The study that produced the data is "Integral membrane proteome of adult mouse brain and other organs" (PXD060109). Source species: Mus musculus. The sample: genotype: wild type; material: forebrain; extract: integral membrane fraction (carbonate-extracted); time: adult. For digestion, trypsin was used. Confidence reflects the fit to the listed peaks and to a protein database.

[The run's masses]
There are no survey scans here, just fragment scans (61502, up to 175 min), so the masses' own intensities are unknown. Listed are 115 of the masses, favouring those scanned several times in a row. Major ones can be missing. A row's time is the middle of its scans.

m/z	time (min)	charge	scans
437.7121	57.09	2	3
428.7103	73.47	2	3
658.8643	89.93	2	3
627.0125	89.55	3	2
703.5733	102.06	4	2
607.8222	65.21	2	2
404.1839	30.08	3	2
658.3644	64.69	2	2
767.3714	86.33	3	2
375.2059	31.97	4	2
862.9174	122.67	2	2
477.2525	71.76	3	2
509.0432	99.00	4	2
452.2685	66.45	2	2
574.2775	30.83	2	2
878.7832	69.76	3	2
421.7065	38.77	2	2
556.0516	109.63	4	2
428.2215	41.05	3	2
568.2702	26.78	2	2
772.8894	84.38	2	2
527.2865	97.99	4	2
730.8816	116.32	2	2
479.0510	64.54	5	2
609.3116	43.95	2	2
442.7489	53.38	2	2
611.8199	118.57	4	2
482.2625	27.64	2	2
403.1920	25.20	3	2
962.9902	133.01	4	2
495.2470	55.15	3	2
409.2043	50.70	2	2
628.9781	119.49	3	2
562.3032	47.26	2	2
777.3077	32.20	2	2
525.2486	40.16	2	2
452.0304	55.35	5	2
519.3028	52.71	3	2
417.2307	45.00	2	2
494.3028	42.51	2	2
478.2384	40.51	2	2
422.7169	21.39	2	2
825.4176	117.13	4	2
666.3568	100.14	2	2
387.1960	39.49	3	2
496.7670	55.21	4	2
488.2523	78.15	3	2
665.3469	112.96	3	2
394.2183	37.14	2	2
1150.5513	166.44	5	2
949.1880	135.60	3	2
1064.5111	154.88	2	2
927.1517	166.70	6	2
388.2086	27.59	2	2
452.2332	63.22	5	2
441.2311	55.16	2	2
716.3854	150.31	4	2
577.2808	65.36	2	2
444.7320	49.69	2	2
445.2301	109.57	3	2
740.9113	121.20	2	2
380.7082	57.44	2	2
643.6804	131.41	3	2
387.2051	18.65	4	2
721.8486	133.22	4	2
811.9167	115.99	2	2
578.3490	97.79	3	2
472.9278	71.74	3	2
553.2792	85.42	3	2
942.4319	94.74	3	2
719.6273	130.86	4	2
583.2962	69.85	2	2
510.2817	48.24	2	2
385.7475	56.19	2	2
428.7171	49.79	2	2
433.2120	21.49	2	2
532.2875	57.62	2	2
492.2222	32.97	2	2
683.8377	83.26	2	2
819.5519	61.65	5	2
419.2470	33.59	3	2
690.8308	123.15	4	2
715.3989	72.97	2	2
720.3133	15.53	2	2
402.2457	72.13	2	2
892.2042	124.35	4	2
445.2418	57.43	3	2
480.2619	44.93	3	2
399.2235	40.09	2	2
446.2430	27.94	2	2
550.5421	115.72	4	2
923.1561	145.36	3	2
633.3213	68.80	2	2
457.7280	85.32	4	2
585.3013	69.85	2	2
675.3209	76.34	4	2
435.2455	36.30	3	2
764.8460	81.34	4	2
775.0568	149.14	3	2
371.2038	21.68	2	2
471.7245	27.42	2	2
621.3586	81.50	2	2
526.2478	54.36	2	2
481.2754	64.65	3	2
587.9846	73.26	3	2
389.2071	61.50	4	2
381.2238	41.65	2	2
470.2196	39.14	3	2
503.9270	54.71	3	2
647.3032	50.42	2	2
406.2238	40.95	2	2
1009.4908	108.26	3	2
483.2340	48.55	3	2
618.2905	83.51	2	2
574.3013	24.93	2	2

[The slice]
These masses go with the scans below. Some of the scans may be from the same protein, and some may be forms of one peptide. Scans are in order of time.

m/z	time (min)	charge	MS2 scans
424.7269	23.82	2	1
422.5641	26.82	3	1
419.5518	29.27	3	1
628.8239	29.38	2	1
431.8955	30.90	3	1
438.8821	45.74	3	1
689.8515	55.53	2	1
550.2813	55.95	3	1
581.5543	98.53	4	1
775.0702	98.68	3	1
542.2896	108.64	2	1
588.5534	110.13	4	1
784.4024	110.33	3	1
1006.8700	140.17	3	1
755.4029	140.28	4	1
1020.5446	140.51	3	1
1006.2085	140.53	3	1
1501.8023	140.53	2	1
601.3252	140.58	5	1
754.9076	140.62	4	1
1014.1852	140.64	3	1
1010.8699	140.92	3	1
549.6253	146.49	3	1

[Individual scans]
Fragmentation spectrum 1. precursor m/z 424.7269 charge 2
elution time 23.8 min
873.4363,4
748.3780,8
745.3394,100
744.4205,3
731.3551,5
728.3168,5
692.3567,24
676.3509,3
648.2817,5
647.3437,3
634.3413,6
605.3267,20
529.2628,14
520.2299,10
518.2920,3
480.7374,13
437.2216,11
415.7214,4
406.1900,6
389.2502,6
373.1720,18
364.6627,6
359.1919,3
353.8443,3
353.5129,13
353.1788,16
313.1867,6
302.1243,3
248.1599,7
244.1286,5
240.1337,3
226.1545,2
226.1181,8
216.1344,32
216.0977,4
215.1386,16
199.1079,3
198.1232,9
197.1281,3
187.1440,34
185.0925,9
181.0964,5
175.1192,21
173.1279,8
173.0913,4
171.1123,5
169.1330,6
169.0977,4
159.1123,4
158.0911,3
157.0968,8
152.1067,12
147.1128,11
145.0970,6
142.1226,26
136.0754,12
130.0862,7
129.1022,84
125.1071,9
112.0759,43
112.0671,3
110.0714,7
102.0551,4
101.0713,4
Candidate sequences:
  K[+27.9949]SSETLR, tentative
  [+27.9949]-KSSETLR, speculative
The site of the modification is ambiguous.
Ions assigned (first sequence):
E immonium: 102.0551
a1: 129.1022
y1-17: 158.0911
y1: 175.1192
a2: 216.1344
b2-18: 226.1181
b2: 244.1286
y3: 389.2502
precursor-18^2: 415.7214
y4: 518.2920
y5: 605.3267
y6: 692.3567

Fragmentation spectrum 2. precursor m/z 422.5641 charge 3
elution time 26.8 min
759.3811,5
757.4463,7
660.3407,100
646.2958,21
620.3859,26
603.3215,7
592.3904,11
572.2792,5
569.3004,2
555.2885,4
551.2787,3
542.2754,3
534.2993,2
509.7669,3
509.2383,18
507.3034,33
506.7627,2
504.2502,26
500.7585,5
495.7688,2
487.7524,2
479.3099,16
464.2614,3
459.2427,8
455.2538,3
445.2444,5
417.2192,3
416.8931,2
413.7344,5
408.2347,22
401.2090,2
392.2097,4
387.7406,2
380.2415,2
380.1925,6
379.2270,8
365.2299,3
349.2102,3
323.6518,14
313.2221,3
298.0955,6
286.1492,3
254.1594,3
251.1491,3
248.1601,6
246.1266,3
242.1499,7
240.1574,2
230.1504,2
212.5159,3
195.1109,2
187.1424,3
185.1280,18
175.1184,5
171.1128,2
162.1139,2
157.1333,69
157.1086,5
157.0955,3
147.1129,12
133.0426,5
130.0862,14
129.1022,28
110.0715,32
Candidate sequences:
  RPPGVLHC[+57.0215]TTK, firm
Ions assigned:
H immonium: 110.0715
y1-18: 129.1022
y1-17: 130.0862
C(cam) immonium: 133.0426
y1: 147.1129
internal GV: 157.0955
internal PP: 195.1109
y2-18: 230.1504
y2: 248.1601
internal LH: 251.1491
b2: 254.1594
internal HC[+57.0215]: 298.0955
y5^2: 323.6518
y3: 349.2102
b7^2: 379.2270
y6^2: 380.1925
a4: 380.2415
b4: 408.2347
precursor-17^3: 416.8931
b8^2: 459.2427
a5: 479.3099
b9-18^2: 500.7585
y9^2: 506.7627
b5: 507.3034
y4: 509.2383
b9^2: 509.7669
b10-18^2: 551.2787
y10^2: 555.2885
a6: 592.3904
b6: 620.3859
y5: 646.2958
b7: 757.4463
y6: 759.3811

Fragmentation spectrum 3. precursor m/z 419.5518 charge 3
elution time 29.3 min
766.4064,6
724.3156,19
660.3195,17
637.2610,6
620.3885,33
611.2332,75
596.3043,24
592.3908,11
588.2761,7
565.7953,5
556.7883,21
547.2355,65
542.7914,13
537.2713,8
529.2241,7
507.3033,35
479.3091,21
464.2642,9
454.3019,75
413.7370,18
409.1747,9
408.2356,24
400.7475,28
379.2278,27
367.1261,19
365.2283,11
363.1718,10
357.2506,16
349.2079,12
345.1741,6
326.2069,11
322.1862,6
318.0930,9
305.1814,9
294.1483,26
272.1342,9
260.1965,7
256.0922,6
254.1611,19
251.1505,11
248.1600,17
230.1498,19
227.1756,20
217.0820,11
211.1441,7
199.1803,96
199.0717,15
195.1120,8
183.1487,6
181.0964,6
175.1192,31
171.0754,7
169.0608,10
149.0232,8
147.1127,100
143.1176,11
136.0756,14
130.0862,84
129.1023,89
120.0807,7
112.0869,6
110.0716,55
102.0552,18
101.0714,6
Relative to scan 2, the neutral mass is about 9.04 Da lighter. The peaks in common include that scan's b2, b4, b5, b6, b7^2, y1, y2 and y3. Shifted by that mass: scan 2's y5 to 637.2610.
Candidate sequences:
  RPPGVLHC[+47.9847]TTK, good
Ions assigned:
H immonium: 110.0716
R-17 immonium: 112.0869
y1-18: 129.1023
y1-17: 130.0862
y1: 147.1127
y2-18: 230.1498
y2: 248.1600
b2: 254.1611
y3: 349.2079
b7^2: 379.2278
b4: 408.2356
a5: 479.3091
b5: 507.3033
a6: 592.3908
b6: 620.3885
y5: 637.2610

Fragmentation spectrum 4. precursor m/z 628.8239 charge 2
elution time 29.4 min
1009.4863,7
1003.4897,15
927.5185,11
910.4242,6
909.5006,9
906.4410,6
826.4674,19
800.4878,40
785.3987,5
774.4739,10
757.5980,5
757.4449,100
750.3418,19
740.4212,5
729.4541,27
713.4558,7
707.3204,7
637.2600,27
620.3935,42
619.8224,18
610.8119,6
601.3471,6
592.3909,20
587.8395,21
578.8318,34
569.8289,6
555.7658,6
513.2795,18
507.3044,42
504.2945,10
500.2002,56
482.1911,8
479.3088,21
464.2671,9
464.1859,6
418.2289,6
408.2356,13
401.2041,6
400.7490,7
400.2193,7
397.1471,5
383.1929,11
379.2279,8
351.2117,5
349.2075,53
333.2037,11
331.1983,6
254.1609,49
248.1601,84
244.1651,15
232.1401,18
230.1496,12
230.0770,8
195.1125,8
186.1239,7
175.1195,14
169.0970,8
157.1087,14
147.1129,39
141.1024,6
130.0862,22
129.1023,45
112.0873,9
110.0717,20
Same neutral mass as scan 3, in a different charge state and at about the same time. Shared peaks include that scan's b4, b5, b6, b7^2, y1, y2, y3 and y5.
Candidate sequences:
  RPPGVLHC[+47.9847]TTK, good
Ions assigned:
H immonium: 110.0717
R-17 immonium: 112.0873
y1-18: 129.1023
y1-17: 130.0862
y1: 147.1129
internal PP: 195.1125
y2-18: 230.1496
y2: 248.1601
b2: 254.1609
y3-18: 331.1983
b3-18: 333.2037
y3: 349.2075
b3: 351.2117
b7^2: 379.2279
b4: 408.2356
a5: 479.3088
y4-18: 482.1911
y4: 500.2002
internal PGVLH: 504.2945
b5: 507.3044
b10^2: 555.7658
a6: 592.3909
internal PPGVLH: 601.3471
precursor-18^2: 619.8224
b6: 620.3935
y5: 637.2600
a7: 729.4541
b7-17: 740.4212
y6: 750.3418
b7: 757.4449
y8: 906.4410
y9: 1003.4897
b9: 1009.4863

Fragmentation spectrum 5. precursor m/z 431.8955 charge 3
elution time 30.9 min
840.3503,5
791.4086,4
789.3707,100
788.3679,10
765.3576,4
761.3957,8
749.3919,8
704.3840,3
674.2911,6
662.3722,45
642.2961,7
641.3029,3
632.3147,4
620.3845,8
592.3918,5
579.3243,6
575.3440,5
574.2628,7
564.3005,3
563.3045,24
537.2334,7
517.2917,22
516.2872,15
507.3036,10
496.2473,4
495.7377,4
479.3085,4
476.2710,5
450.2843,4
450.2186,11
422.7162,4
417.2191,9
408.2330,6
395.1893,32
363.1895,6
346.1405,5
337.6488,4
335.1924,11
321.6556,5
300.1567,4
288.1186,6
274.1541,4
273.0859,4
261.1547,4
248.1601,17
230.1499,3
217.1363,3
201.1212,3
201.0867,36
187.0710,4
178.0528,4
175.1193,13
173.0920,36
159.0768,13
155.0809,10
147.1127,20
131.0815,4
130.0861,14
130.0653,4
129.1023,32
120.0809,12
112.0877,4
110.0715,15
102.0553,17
Relative to scan 2, the neutral mass is about 27.99 Da heavier. Shared peaks include scan 2's b4, b5, b6, y1 and y2. Shifted by that mass, divided by the ion's charge: scan 2's y4 to 537.2334, y5 to 674.2911, y5^2 to 337.6488.
Candidate sequences:
  RPPGVLHC[+57.0215]T[+27.9949]TK, good
Ions assigned:
H immonium: 110.0715
R-17 immonium: 112.0877
y1-18: 129.1023
y1-17: 130.0861
y1: 147.1127
y2-18: 230.1499
y2: 248.1601
y5^2: 337.6488
b4: 408.2330
a5: 479.3085
b5: 507.3036
y4: 537.2334
a6: 592.3918
b6: 620.3845
y5: 674.2911

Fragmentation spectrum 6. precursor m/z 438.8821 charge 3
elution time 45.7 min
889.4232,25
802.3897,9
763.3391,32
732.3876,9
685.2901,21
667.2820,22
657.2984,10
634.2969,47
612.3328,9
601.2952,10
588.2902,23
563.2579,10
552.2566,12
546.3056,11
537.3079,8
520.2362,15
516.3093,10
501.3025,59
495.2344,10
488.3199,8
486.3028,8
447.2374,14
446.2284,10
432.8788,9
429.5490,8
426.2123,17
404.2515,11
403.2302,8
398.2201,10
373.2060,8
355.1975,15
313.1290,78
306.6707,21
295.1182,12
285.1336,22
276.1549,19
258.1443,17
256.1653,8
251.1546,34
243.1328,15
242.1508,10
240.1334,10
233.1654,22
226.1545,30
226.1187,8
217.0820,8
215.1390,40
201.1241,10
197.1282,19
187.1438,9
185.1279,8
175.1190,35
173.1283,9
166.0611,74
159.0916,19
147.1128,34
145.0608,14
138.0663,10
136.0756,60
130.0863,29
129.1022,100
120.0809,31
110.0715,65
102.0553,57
Candidate sequences:
  [+27.9949]-HFISGDEPKEK, good
Ions assigned:
E immonium: 102.0553
H immonium: 110.0715
F immonium: 120.0809
y1-18: 129.1022
y1-17: 130.0863
a1: 138.0663
internal SG: 145.0608
y1: 147.1128
b1: 166.0611
internal IS-28: 173.1283
internal IS: 201.1241
internal PK: 226.1545
y4-18^2: 242.1508
y4^2: 251.1546
y2-18: 258.1443
y2: 276.1549
a2: 285.1336
b2-18: 295.1182
y5-18^2: 306.6707
b2: 313.1290
internal EPK: 355.1975
a3: 398.2201
y3: 404.2515
b3: 426.2123
precursor-18^3: 432.8788
b4-18: 495.2344
y4: 501.3025
b5-18: 552.2566
y5-18: 612.3328
a6: 657.2984
b6-18: 667.2820
b6: 685.2901
y7: 802.3897
y8: 889.4232

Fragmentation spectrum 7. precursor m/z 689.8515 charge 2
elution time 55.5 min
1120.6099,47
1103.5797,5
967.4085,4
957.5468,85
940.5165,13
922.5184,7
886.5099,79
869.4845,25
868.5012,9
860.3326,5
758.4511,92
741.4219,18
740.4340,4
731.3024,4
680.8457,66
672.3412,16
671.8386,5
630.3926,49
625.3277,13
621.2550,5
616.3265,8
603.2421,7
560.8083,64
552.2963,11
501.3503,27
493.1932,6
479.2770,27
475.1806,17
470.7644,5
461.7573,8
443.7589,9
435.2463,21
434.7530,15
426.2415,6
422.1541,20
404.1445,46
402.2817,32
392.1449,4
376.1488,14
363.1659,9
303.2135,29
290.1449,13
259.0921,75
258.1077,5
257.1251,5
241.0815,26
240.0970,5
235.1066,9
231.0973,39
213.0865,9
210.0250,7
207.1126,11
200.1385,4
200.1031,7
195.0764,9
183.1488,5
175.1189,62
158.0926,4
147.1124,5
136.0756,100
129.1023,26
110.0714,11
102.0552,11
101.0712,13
Candidate sequences:
  EEYAQQEVVKR, firm
Ions assigned:
Q immonium: 101.0712
a1: 102.0552
Y immonium: 136.0756
y1-17: 158.0926
y1: 175.1189
internal AQ: 200.1031
internal YA-28: 207.1126
a2: 231.0973
internal YA: 235.1066
internal QE-18: 240.0970
b2-18: 241.0815
internal QQ: 257.1251
internal QE: 258.1077
b2: 259.0921
y2: 303.2135
internal YAQ: 363.1659
y3: 402.2817
b3-18: 404.1445
b3: 422.1541
y7-18^2: 434.7530
y7-17^2: 435.2463
y7^2: 443.7589
y8-17^2: 470.7644
b4-18: 475.1806
y8^2: 479.2770
b4: 493.1932
y4: 501.3503
y9-17^2: 552.2963
y9^2: 560.8083
b5-18: 603.2421
y10-18^2: 616.3265
b5: 621.2550
y10^2: 625.3277
y5: 630.3926
precursor-18^2: 680.8457
b6-18: 731.3024
y6-18: 740.4340
y6-17: 741.4219
y6: 758.4511
y7-18: 868.5012
y7-17: 869.4845
y7: 886.5099
y8-17: 940.5165
y8: 957.5468
y9-17: 1103.5797
y9: 1120.6099

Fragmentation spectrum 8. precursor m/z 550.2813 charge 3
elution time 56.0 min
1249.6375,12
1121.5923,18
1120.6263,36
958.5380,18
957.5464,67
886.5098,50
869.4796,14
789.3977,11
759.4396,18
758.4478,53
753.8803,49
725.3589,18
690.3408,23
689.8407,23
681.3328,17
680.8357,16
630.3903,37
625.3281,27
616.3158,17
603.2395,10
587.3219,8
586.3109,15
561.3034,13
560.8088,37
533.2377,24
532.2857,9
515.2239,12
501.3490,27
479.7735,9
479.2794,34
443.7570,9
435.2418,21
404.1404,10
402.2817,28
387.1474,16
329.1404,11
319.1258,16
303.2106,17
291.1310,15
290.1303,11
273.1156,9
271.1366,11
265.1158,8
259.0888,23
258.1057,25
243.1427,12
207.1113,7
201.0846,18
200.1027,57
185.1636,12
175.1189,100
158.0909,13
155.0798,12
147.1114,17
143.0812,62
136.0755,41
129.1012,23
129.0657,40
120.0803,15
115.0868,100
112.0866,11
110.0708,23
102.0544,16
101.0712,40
Compared with scan 7, this peptide measures about 270.13 Da heavier. Shared peaks include that scan's y5, y6, y7, y7^2, y8, y8^2, y9^2 and y10^2.
Candidate sequences:
  AAGAEEYAQQEVVKR, firm
Ions assigned:
Q immonium: 101.0712
E immonium: 102.0544
R-17 immonium: 112.0866
a2: 115.0868
internal AG: 129.0657
Y immonium: 136.0755
b2: 143.0812
y1-17: 158.0909
y1: 175.1189
b3: 200.1027
internal AE: 201.0846
a4: 243.1427
internal QE: 258.1057
b4: 271.1366
y2: 303.2106
internal GAEE: 387.1474
y3: 402.2817
y7-17^2: 435.2418
y7^2: 443.7570
y8^2: 479.2794
y4: 501.3490
y9^2: 560.8088
y10-18^2: 616.3158
y10^2: 625.3281
y5: 630.3903
y11-18^2: 680.8357
y11-17^2: 681.3328
y11^2: 689.8407
y11^2 isotope: 690.3408
y12^2: 725.3589
y13^2: 753.8803
y6: 758.4478
y14^2: 789.3977
y7-17: 869.4796
y7: 886.5098
y8: 957.5464
y10: 1249.6375

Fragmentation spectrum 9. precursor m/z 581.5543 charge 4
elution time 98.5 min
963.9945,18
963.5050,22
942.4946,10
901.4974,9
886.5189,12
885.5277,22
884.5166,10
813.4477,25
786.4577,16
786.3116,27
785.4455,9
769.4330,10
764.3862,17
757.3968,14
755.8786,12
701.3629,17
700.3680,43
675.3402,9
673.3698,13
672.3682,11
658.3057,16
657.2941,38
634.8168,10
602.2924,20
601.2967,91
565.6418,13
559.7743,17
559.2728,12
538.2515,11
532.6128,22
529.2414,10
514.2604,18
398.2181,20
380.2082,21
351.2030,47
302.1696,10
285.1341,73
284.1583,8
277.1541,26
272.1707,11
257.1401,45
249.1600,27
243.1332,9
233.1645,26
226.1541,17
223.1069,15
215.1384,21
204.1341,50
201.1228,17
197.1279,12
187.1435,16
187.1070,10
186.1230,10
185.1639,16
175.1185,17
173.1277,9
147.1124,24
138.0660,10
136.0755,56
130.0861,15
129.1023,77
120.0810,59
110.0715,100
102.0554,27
Candidate sequences:
  HFISGDEPKEKLELVSYFGK, firm
Ions assigned:
E immonium: 102.0554
H immonium: 110.0715
F immonium: 120.0810
y1-18: 129.1023
y1-17: 130.0861
Y immonium: 136.0755
y1: 147.1124
internal IS-28: 173.1277
y2-18: 186.1230
y2-17: 187.1070
internal IS: 201.1228
y2: 204.1341
internal LE-28: 215.1384
internal PK: 226.1541
internal LE: 243.1332
a2: 257.1401
b2: 285.1341
y3: 351.2030
b3-18: 380.2082
b3: 398.2181
y4: 514.2604
y5: 601.2967
b11^2: 634.8168
b6: 657.2941
y6: 700.3680
b13^2: 755.8786
y13^2: 769.4330
y7: 813.4477
y8: 942.4946
y17^2: 963.5050

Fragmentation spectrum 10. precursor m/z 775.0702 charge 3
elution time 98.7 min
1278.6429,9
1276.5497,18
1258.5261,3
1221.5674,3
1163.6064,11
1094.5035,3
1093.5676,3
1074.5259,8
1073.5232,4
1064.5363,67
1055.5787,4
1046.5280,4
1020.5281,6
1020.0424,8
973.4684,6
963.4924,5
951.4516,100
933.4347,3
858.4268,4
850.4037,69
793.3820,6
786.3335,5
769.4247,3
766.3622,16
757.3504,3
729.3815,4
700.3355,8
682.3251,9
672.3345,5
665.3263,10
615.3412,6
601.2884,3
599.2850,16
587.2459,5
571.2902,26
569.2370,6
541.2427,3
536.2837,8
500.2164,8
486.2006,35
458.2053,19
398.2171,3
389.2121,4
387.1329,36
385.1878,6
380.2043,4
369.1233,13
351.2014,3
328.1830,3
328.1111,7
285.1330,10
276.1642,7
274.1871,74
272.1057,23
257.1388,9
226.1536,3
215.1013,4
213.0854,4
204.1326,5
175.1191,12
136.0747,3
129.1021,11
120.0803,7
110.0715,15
The same neutral mass as scan 9, at another charge and at about the same time. Shared peaks include scan 9's b2, b3, y2, y3, y5, y13^2 and y17^2.
Candidate sequences:
  HFISGDEPKEKLELVSYFGK, good
Ions assigned:
H immonium: 110.0715
F immonium: 120.0803
y1-18: 129.1021
Y immonium: 136.0747
y2: 204.1326
a2: 257.1388
b2: 285.1330
y3: 351.2014
b3-18: 380.2043
b3: 398.2171
y5: 601.2884
y19^3: 729.3815
y13^2: 769.4247
b7: 786.3335
y17^2: 963.4924
y18^2: 1020.0424
y9: 1055.5787
y19^2: 1093.5676

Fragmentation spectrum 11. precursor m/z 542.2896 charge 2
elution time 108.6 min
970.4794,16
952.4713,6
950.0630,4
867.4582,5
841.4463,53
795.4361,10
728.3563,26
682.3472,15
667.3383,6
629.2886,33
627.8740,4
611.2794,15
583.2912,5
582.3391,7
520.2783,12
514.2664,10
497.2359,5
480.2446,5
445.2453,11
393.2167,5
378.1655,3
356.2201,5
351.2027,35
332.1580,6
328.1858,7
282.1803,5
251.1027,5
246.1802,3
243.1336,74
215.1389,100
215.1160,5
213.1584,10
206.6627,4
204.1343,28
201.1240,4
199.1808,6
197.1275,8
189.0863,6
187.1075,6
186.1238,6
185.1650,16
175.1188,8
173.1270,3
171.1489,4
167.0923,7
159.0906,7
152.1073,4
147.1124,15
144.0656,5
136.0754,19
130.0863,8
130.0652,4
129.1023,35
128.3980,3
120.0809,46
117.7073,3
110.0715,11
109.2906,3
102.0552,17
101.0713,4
Compared with scan 9, the neutral mass is about 1239.62 Da lighter. The peaks in common include that scan's y1, y2, y3 and y4.
Candidate sequences:
  LELVS[+27.9949]YFGK, good
Ions assigned:
E immonium: 102.0552
F immonium: 120.0809
y1-18: 129.1023
y1-17: 130.0863
Y immonium: 136.0754
y1: 147.1124
internal LV-28: 185.1650
y2-18: 186.1238
y2-17: 187.1075
y2: 204.1343
internal LV: 213.1584
a2: 215.1389
b2: 243.1336
internal LVS[+27.9949]: 328.1858
y3: 351.2027
b3: 356.2201
internal VS[+27.9949]Y: 378.1655
y4-17: 497.2359
y4: 514.2664
y5-18: 611.2794
y5: 629.2886
y6: 728.3563
y7: 841.4463
y8-18: 952.4713
y8: 970.4794

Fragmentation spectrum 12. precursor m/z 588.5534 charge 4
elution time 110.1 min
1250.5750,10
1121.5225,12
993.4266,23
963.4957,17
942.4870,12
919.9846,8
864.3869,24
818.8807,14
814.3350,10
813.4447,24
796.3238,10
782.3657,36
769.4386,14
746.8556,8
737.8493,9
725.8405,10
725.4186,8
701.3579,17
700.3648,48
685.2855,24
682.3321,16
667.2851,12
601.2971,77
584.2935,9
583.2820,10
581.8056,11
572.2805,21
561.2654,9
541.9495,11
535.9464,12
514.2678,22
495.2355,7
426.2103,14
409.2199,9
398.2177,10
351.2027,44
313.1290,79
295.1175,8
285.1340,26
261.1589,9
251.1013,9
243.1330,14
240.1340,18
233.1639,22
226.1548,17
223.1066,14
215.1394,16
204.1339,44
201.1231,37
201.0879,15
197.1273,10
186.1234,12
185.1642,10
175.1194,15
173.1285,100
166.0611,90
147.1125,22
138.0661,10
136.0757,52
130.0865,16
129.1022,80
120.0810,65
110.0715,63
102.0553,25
Relative to scan 10, the neutral mass is about 28.00 Da heavier. Recurring here: scan 10's y2, y3, y5, y13^2 and y17^2. Shifted by that mass: that scan's b2 to 313.1290, b3 to 426.2103, b7 to 814.3350.
Candidate sequences:
  [+27.9949]-HFISGDEPKEKLELVSYFGK, good
Ions assigned:
E immonium: 102.0553
H immonium: 110.0715
F immonium: 120.0810
y1-18: 129.1022
y1-17: 130.0865
Y immonium: 136.0757
a1: 138.0661
y1: 147.1125
b1: 166.0611
internal IS-28: 173.1285
y2-18: 186.1234
internal IS: 201.1231
y2: 204.1339
internal LE-28: 215.1394
internal SY-28: 223.1066
internal PK: 226.1548
internal FI-28: 233.1639
internal LE: 243.1330
internal SY: 251.1013
internal FI: 261.1589
a2: 285.1340
b2-18: 295.1175
b2: 313.1290
y3: 351.2027
a3: 398.2177
b3: 426.2103
b4-18: 495.2355
y4: 514.2678
y5-18: 583.2820
y5: 601.2971
b6-18: 667.2851
b6: 685.2855
y6: 700.3648
internal PKEKLE: 725.4186
y13^2: 769.4386
b7-18: 796.3238
y7: 813.4447
b7: 814.3350
y16^2: 919.9846
y8: 942.4870
y17^2: 963.4957

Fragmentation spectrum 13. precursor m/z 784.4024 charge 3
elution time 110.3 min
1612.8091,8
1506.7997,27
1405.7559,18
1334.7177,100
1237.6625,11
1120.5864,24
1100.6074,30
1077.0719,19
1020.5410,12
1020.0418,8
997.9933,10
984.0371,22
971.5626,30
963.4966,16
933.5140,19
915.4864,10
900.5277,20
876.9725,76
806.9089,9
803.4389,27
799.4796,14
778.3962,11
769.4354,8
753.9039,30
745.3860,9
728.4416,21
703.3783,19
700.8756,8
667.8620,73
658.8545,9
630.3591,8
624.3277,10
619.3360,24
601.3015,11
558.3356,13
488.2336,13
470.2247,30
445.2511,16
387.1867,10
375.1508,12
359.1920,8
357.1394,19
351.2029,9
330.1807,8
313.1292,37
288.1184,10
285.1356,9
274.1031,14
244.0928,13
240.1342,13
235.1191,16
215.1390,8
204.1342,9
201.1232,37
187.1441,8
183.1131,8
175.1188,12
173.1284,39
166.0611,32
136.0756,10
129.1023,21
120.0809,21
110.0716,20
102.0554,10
Candidate sequences:
  [+27.9949]-HFISGDEPKEKLELVSYFGK, tentative
Ions assigned:
E immonium: 102.0554
H immonium: 110.0716
F immonium: 120.0809
y1-18: 129.1023
Y immonium: 136.0756
b1: 166.0611
y2: 204.1342
a2: 285.1356
b2: 313.1292
y3: 351.2029
y5: 601.3015
y13^2: 769.4354
precursor-18^3: 778.3962
y17^2: 963.4966
y18^2: 1020.0418
y18^2 isotope: 1020.5410

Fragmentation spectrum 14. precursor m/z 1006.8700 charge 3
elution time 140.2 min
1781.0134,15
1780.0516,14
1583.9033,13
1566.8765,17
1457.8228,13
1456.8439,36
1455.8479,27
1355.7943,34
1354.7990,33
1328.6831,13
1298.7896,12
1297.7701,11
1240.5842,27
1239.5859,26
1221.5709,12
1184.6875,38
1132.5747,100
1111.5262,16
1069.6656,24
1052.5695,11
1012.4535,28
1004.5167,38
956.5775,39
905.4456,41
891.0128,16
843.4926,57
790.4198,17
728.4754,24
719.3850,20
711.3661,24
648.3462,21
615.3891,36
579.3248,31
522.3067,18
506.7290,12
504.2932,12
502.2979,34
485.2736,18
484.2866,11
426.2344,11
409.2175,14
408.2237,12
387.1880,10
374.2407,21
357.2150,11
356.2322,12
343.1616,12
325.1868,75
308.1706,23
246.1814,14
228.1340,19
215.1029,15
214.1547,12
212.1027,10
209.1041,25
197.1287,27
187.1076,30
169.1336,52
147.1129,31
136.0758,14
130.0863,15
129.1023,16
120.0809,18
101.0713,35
Candidate sequences: unassigned

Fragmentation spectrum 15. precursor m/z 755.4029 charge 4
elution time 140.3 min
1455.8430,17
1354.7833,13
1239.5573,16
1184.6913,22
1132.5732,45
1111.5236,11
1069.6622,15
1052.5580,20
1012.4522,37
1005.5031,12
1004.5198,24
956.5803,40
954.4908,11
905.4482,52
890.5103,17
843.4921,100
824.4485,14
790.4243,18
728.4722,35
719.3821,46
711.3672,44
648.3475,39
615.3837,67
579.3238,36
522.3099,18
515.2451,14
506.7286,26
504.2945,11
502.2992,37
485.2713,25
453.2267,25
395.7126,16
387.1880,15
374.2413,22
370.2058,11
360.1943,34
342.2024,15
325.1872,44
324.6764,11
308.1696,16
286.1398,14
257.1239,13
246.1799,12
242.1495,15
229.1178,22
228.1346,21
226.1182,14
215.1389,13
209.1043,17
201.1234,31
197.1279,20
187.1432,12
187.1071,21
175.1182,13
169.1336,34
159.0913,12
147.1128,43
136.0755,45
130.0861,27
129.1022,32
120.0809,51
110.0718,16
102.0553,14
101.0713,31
Candidate sequences: none found

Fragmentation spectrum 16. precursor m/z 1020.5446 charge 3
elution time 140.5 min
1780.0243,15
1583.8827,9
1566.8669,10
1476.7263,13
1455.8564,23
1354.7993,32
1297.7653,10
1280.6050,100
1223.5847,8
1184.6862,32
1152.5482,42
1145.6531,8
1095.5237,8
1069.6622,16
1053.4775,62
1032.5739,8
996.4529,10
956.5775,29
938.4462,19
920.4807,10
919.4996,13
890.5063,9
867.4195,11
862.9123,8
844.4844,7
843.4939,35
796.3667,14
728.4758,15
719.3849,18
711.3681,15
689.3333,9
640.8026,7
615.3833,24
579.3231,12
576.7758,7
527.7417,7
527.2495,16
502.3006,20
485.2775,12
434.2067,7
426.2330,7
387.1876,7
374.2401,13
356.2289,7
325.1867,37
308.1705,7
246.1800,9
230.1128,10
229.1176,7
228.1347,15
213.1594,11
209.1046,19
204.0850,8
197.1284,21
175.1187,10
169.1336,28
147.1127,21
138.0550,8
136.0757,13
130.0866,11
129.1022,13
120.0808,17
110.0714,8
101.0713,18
Candidate sequences: unknown

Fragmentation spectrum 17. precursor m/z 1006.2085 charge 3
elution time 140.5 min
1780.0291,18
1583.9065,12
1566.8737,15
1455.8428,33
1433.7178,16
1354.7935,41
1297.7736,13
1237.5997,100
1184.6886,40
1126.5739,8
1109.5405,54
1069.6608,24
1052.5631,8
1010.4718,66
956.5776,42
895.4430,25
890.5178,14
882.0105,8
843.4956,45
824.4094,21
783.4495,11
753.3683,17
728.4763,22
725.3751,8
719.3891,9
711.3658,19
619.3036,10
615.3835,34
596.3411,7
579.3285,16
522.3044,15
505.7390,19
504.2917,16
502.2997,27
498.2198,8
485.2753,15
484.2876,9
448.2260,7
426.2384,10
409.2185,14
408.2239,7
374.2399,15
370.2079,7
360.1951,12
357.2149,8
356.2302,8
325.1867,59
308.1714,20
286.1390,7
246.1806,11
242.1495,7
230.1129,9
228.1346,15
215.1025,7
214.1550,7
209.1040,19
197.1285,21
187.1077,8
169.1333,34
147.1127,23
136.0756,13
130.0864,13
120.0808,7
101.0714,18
Candidate sequences:
  AHVTLGC[+71.0371]AADVQPVQTGLDLLDILQQVK, good
Ions assigned:
Q immonium: 101.0714
y1-17: 130.0864
y1: 147.1127
internal PV-28: 169.1333
internal DV-28: 187.1077
internal PV: 197.1285
b2: 209.1040
internal LQ-28: 214.1550
internal DV: 215.1025
internal VQ: 228.1346
internal QT: 230.1129
internal LQ: 242.1495
y2: 246.1806
internal ADV: 286.1390
b3: 308.1714
internal VQP: 325.1867
y3-18: 356.2302
y3-17: 357.2149
internal LQQ: 370.2079
y3: 374.2399
b4: 409.2185
b9^2: 448.2260
y4-18: 484.2876
y4-17: 485.2753
y4: 502.2997
b5-18: 504.2917
b10^2: 505.7390
b5: 522.3044
b6: 579.3285
internal PVQTGL: 596.3411
y5: 615.3835
b12^2: 619.3036
a7: 725.3751
b7: 753.3683
y14-18^2: 783.4495
b8: 824.4094
y7: 843.4956
y16^2: 890.5178
b9: 895.4430
y8: 956.5776
b10: 1010.4718
y9: 1069.6608
b11: 1109.5405
y10: 1184.6886
b12: 1237.5997
y11: 1297.7736
y12: 1354.7935
b14: 1433.7178
y13: 1455.8428
y14-17: 1566.8737
y14: 1583.9065
y16: 1780.0291

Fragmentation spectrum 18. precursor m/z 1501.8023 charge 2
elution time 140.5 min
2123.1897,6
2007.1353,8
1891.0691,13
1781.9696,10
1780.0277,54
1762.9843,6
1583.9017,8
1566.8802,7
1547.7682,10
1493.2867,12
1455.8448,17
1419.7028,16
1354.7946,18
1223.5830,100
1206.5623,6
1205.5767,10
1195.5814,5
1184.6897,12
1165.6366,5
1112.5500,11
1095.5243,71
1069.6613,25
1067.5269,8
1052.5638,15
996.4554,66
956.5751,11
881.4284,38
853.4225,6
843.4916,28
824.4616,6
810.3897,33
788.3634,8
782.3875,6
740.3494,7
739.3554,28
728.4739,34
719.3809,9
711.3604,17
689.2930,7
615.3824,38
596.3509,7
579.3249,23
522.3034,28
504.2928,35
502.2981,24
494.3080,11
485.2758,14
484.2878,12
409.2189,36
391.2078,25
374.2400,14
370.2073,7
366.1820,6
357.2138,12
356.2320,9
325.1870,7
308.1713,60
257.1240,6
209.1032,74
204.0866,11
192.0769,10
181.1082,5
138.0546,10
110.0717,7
Relative to scan 17, the neutral mass is about 14.01 Da lighter. Recurring here: scan 17's y7, y8, y9, y10, y12, y13, y14 and y16. Shifted by that mass: scan 17's b7 to 739.3554, b8 to 810.3897, b9 to 881.4284, b10 to 996.4554, b11 to 1095.5243.
Candidate sequences:
  AHVTLGC[+57.0215]AADVQPVQTGLDLLDILQQVK, firm
Ions assigned:
H immonium: 110.0717
a2: 181.1082
b2: 209.1032
internal QQ: 257.1240
b3: 308.1713
internal VQP: 325.1870
y3-18: 356.2320
y3-17: 357.2138
internal LQQ: 370.2073
y3: 374.2400
b4-18: 391.2078
b4: 409.2189
y4-18: 484.2878
y4-17: 485.2758
a5: 494.3080
y4: 502.2981
b5-18: 504.2928
b5: 522.3034
b6: 579.3249
y5: 615.3824
a7: 711.3604
b7: 739.3554
b8: 810.3897
y7: 843.4916
b17^2: 853.4225
b9: 881.4284
y8: 956.5751
b10: 996.4554
a11: 1067.5269
y9: 1069.6613
b11: 1095.5243
y10: 1184.6897
a12: 1195.5814
b12-18: 1205.5767
b12-17: 1206.5623
b12: 1223.5830
y12: 1354.7946
b14: 1419.7028
y13: 1455.8448
precursor-17^2: 1493.2867
b15: 1547.7682
y14-17: 1566.8802
y14: 1583.9017
y16-17: 1762.9843
y16: 1780.0277
y17-17: 1891.0691
y18: 2007.1353

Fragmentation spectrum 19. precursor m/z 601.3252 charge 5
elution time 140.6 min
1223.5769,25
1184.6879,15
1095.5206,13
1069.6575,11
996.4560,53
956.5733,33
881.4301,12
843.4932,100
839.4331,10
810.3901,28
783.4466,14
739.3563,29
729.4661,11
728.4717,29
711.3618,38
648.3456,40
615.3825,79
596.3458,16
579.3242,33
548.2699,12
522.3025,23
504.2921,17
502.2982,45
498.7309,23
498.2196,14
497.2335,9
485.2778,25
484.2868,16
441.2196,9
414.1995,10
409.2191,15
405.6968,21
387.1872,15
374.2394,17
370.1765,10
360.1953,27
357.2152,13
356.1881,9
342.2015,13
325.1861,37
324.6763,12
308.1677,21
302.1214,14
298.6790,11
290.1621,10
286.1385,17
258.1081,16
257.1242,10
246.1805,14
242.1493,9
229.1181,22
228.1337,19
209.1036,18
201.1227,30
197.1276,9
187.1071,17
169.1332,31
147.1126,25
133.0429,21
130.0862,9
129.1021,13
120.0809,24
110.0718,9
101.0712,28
The same neutral mass as scan 18, at another charge and at about the same time. Recurring here: scan 18's b12, y3, y4, y5, y7, y8, y9 and y10.
Candidate sequences:
  AHVTLGC[+57.0215]AADVQPVQTGLDLLDILQQVK, firm
Ions assigned:
Q immonium: 101.0712
H immonium: 110.0718
y1-18: 129.1021
y1-17: 130.0862
C(cam) immonium: 133.0429
y1: 147.1126
internal PV-28: 169.1332
internal PV: 197.1276
internal VT: 201.1227
b2: 209.1036
internal VQ: 228.1337
internal LD: 229.1181
internal LQ: 242.1493
y2: 246.1805
internal QQ: 257.1242
internal AAD: 258.1081
internal ADV: 286.1385
b6^2: 290.1621
b3: 308.1677
internal VQP: 325.1861
internal LDL: 342.2015
y3-17: 357.2152
b7^2: 370.1765
y3: 374.2394
internal TGLD: 387.1872
b8^2: 405.6968
b4: 409.2191
internal ADVQ: 414.1995
b9^2: 441.2196
y4-18: 484.2868
y4-17: 485.2778
b10^2: 498.7309
y4: 502.2982
b5-18: 504.2921
b5: 522.3025
b11^2: 548.2699
b6: 579.3242
y5: 615.3825
a7: 711.3618
y6: 728.4717
b7: 739.3563
y14-18^2: 783.4466
b8: 810.3901
y7: 843.4932
b9: 881.4301
y8: 956.5733
b10: 996.4560
y9: 1069.6575
b11: 1095.5206
y10: 1184.6879
b12: 1223.5769

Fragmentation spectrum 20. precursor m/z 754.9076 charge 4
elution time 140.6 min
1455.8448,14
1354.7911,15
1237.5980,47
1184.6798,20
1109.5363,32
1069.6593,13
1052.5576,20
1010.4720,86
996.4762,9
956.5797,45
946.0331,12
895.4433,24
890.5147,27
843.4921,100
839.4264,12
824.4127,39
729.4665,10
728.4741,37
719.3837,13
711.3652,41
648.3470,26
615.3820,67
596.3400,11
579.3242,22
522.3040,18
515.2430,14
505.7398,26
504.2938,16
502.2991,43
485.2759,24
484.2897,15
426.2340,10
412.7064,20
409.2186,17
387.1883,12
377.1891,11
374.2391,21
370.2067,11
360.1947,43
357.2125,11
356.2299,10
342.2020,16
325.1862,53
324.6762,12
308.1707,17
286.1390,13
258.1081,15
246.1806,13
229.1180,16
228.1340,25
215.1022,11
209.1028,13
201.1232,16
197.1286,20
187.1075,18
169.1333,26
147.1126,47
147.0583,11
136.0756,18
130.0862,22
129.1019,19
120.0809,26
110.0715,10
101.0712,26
The same neutral mass as scan 17, in a different charge state and at about the same time. Shared peaks include scan 17's y5, y7, y8, y9, y10, y12, y13 and y16^2.
Candidate sequences:
  AHVTLGC[+71.0371]AADVQPVQTGLDLLDILQQVK, good
Ions assigned:
Q immonium: 101.0712
H immonium: 110.0715
y1-18: 129.1019
y1-17: 130.0862
y1: 147.1126
internal PV-28: 169.1333
internal DV-28: 187.1075
internal PV: 197.1286
internal VT: 201.1232
b2: 209.1028
internal DV: 215.1022
internal VQ: 228.1340
internal LD: 229.1180
y2: 246.1806
internal AAD: 258.1081
internal ADV: 286.1390
b3: 308.1707
internal VQP: 325.1862
internal LDL: 342.2020
y3-18: 356.2299
y3-17: 357.2125
internal LQQ: 370.2067
y3: 374.2391
b7^2: 377.1891
internal TGLD: 387.1883
b4: 409.2186
b8^2: 412.7064
internal PVQT: 426.2340
y4-18: 484.2897
y4-17: 485.2759
y4: 502.2991
b5-18: 504.2938
b10^2: 505.7398
b5: 522.3040
b6: 579.3242
internal PVQTGL: 596.3400
y5: 615.3820
b8: 824.4127
y7: 843.4921
y16^2: 890.5147
b9: 895.4433
y17-17^2: 946.0331
y8: 956.5797
b10: 1010.4720
y9: 1069.6593
b11: 1109.5363
y10: 1184.6798
b12: 1237.5980
y12: 1354.7911
y13: 1455.8448

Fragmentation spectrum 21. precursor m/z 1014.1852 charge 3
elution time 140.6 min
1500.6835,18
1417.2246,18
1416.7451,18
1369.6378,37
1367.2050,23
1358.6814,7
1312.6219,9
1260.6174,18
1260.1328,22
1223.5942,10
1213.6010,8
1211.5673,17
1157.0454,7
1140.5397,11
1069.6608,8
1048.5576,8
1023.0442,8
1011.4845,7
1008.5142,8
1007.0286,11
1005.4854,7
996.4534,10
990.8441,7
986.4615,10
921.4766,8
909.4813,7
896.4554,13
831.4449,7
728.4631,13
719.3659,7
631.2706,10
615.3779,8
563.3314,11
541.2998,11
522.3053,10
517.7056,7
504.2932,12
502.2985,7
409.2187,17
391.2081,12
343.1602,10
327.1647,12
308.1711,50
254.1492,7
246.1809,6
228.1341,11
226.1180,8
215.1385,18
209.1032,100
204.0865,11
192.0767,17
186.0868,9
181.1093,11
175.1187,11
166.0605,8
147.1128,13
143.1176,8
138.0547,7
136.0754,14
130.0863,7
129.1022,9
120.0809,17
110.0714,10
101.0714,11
Candidate sequences:
  AHVTLGC[+57.0215]AADVQPVQTGLDLLDILQQVK, carrying a calcium ion in place of two protons (+37.947 Da) at an undetermined site, tentative
Ions assigned:
Q immonium: 101.0714
H immonium: 110.0714
y1-18: 129.1022
y1-17: 130.0863
y1: 147.1128
a2: 181.1093
b2: 209.1032
internal TL: 215.1385
internal QP: 226.1180
internal VQ: 228.1341
y2: 246.1809
b3: 308.1711
internal DVQ: 343.1602
b4-18: 391.2081
b4: 409.2187
y4: 502.2985
b5-18: 504.2932
b5: 522.3053
y5: 615.3779
y6: 728.4631
y16^2: 909.4813
b19^2: 986.4615
b10: 996.4534
precursor-17^3: 1008.5142
y18^2: 1023.0442
y9: 1069.6608
b22^2: 1157.0454
b23^2: 1213.6010
b12: 1223.5942
y23^2: 1260.1328
y25-17^2: 1358.6814
y25^2: 1367.2050
y26^2: 1416.7451

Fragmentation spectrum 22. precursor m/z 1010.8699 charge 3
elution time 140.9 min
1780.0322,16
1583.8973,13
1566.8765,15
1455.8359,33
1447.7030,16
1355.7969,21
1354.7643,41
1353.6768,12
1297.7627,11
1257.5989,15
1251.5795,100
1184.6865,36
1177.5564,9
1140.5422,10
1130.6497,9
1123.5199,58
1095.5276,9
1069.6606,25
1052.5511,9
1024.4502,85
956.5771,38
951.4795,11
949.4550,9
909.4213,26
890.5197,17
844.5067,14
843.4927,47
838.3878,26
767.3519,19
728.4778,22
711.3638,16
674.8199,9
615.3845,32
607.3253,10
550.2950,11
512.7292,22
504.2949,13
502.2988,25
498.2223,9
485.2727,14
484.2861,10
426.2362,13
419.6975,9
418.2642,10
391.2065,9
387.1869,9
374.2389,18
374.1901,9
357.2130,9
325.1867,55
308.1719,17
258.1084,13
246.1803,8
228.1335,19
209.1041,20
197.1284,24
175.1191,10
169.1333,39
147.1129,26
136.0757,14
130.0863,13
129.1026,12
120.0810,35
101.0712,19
Compared with scan 18, the neutral mass is about 28.00 Da heavier. Recurring here: scan 18's y5, y7, y8, y9, y10, y13, y14 and y16. Moved by the same mass: scan 18's b5 to 550.2950, b6 to 607.3253, b7 to 767.3519, b8 to 838.3878, b9 to 909.4213.
Candidate sequences:
  AHVT[+27.9949]LGC[+57.0215]AADVQPVQTGLDLLDILQQVK, fair
Ions assigned:
Q immonium: 101.0712
y1-18: 129.1026
y1-17: 130.0863
y1: 147.1129
internal PV-28: 169.1333
internal PV: 197.1284
b2: 209.1041
internal VQ: 228.1335
y2: 246.1803
internal AAD: 258.1084
b3: 308.1719
internal VQP: 325.1867
y3-17: 357.2130
y3: 374.2389
internal TGLD: 387.1869
b8^2: 419.6975
internal PVQT: 426.2362
y4-18: 484.2861
y4-17: 485.2727
y4: 502.2988
b10^2: 512.7292
b5: 550.2950
b6: 607.3253
y5: 615.3845
b13^2: 674.8199
b7: 767.3519
b8: 838.3878
y7: 843.4927
y16^2: 890.5197
b9: 909.4213
y8: 956.5771
b10: 1024.4502
y9: 1069.6606
a11: 1095.5276
b11: 1123.5199
y10: 1184.6865
b12: 1251.5795
y11: 1297.7627
b14: 1447.7030
y13: 1455.8359
y14-17: 1566.8765
y14: 1583.8973
y16: 1780.0322

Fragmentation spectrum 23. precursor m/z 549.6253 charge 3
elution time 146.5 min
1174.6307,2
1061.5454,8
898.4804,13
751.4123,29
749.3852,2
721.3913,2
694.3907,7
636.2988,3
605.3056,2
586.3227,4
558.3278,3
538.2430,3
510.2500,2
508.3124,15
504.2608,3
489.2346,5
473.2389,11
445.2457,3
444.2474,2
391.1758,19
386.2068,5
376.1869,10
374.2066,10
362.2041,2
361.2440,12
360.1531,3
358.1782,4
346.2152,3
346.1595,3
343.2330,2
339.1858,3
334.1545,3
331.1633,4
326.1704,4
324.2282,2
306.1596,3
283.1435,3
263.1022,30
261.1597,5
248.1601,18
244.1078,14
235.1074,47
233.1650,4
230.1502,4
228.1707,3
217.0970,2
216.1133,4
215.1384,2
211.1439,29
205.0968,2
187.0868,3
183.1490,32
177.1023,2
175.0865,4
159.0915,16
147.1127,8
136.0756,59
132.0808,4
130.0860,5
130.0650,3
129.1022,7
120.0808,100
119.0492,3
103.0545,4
Candidate sequences:
  DFLPLYFGWFLTK, firm
Ions assigned:
F immonium: 120.0808
y1-18: 129.1022
y1-17: 130.0860
Y immonium: 136.0756
y1: 147.1127
W immonium: 159.0915
internal FG-28: 177.1023
internal LP-28: 183.1490
internal FG: 205.0968
internal LP: 211.1439
internal LT: 215.1384
internal GW-28: 216.1133
y2-18: 230.1502
internal FL-28: 233.1650
a2: 235.1074
internal GW: 244.1078
y2: 248.1601
internal FL: 261.1597
b2: 263.1022
internal WF-28: 306.1596
internal LPL: 324.2282
internal WF: 334.1545
y5-17^2: 339.1858
y3-18: 343.2330
b3-18: 358.1782
y3: 361.2440
internal FLT: 362.2041
internal PLY: 374.2066
b3: 376.1869
internal FGW: 391.1758
a4: 445.2457
b4: 473.2389
internal GWFL: 504.2608
y4: 508.3124
internal FGWF: 538.2430
a5: 558.3278
b5: 586.3227
y5: 694.3907
a6: 721.3913
b6: 749.3852
y6: 751.4123
y7: 898.4804
y8: 1061.5454
y9: 1174.6307

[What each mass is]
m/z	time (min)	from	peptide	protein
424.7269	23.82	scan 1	K[+27.9949]SSETLR (site uncertain)	Cnp
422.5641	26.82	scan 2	RPPGVLHC[+57.0215]TTK	Cnp
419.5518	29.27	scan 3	RPPGVLHC[+47.9847]TTK	Cnp
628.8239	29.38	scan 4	RPPGVLHC[+47.9847]TTK	Cnp
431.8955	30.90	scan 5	RPPGVLHC[+57.0215]T[+27.9949]TK	Cnp
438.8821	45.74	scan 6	[+27.9949]-HFISGDEPKEK	Cnp
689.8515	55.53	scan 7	EEYAQQEVVKR	Cnp
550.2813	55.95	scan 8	AAGAEEYAQQEVVKR	Cnp
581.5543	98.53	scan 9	HFISGDEPKEKLELVSYFGK	Cnp
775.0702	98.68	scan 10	HFISGDEPKEKLELVSYFGK	Cnp
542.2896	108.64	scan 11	LELVS[+27.9949]YFGK	Cnp
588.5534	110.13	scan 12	[+27.9949]-HFISGDEPKEKLELVSYFGK	Cnp
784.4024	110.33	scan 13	[+27.9949]-HFISGDEPKEKLELVSYFGK (only a guess)	Cnp, if the peptide is right
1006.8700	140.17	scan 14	not assigned	-
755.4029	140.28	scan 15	not assigned	-
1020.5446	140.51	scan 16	not assigned	-
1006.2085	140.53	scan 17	AHVTLGC[+71.0371]AADVQPVQTGLDLLDILQQVK	Cnp
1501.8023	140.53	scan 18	AHVTLGC[+57.0215]AADVQPVQTGLDLLDILQQVK	Cnp
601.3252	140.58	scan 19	AHVTLGC[+57.0215]AADVQPVQTGLDLLDILQQVK	Cnp
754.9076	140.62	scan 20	AHVTLGC[+71.0371]AADVQPVQTGLDLLDILQQVK	Cnp
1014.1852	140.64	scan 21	AHVTLGC[+57.0215]AADVQPVQTGLDLLDILQQVK with a calcium ion in place of two protons (+37.947 Da); the site is not settled (only a guess)	Cnp, if the peptide is right
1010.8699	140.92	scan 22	AHVT[+27.9949]LGC[+57.0215]AADVQPVQTGLDLLDILQQVK (uncertain)	Cnp, if the peptide is right
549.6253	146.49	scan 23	DFLPLYFGWFLTK	Cnp

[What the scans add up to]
- Scans 1, 2, 3, 4, 5, 6, 7, 8, 9, 10, 11, 12, 17, 18, 19, 20 and 23: 9 peptides of 2',3'-cyclic-nucleotide 3'-phosphodiesterase (Cnp, P16330). These scans cover residues 183-202, 224-254, 261-275 and 328-355 of its 420 residues. Scans 13, 21 and 22 may belong here too.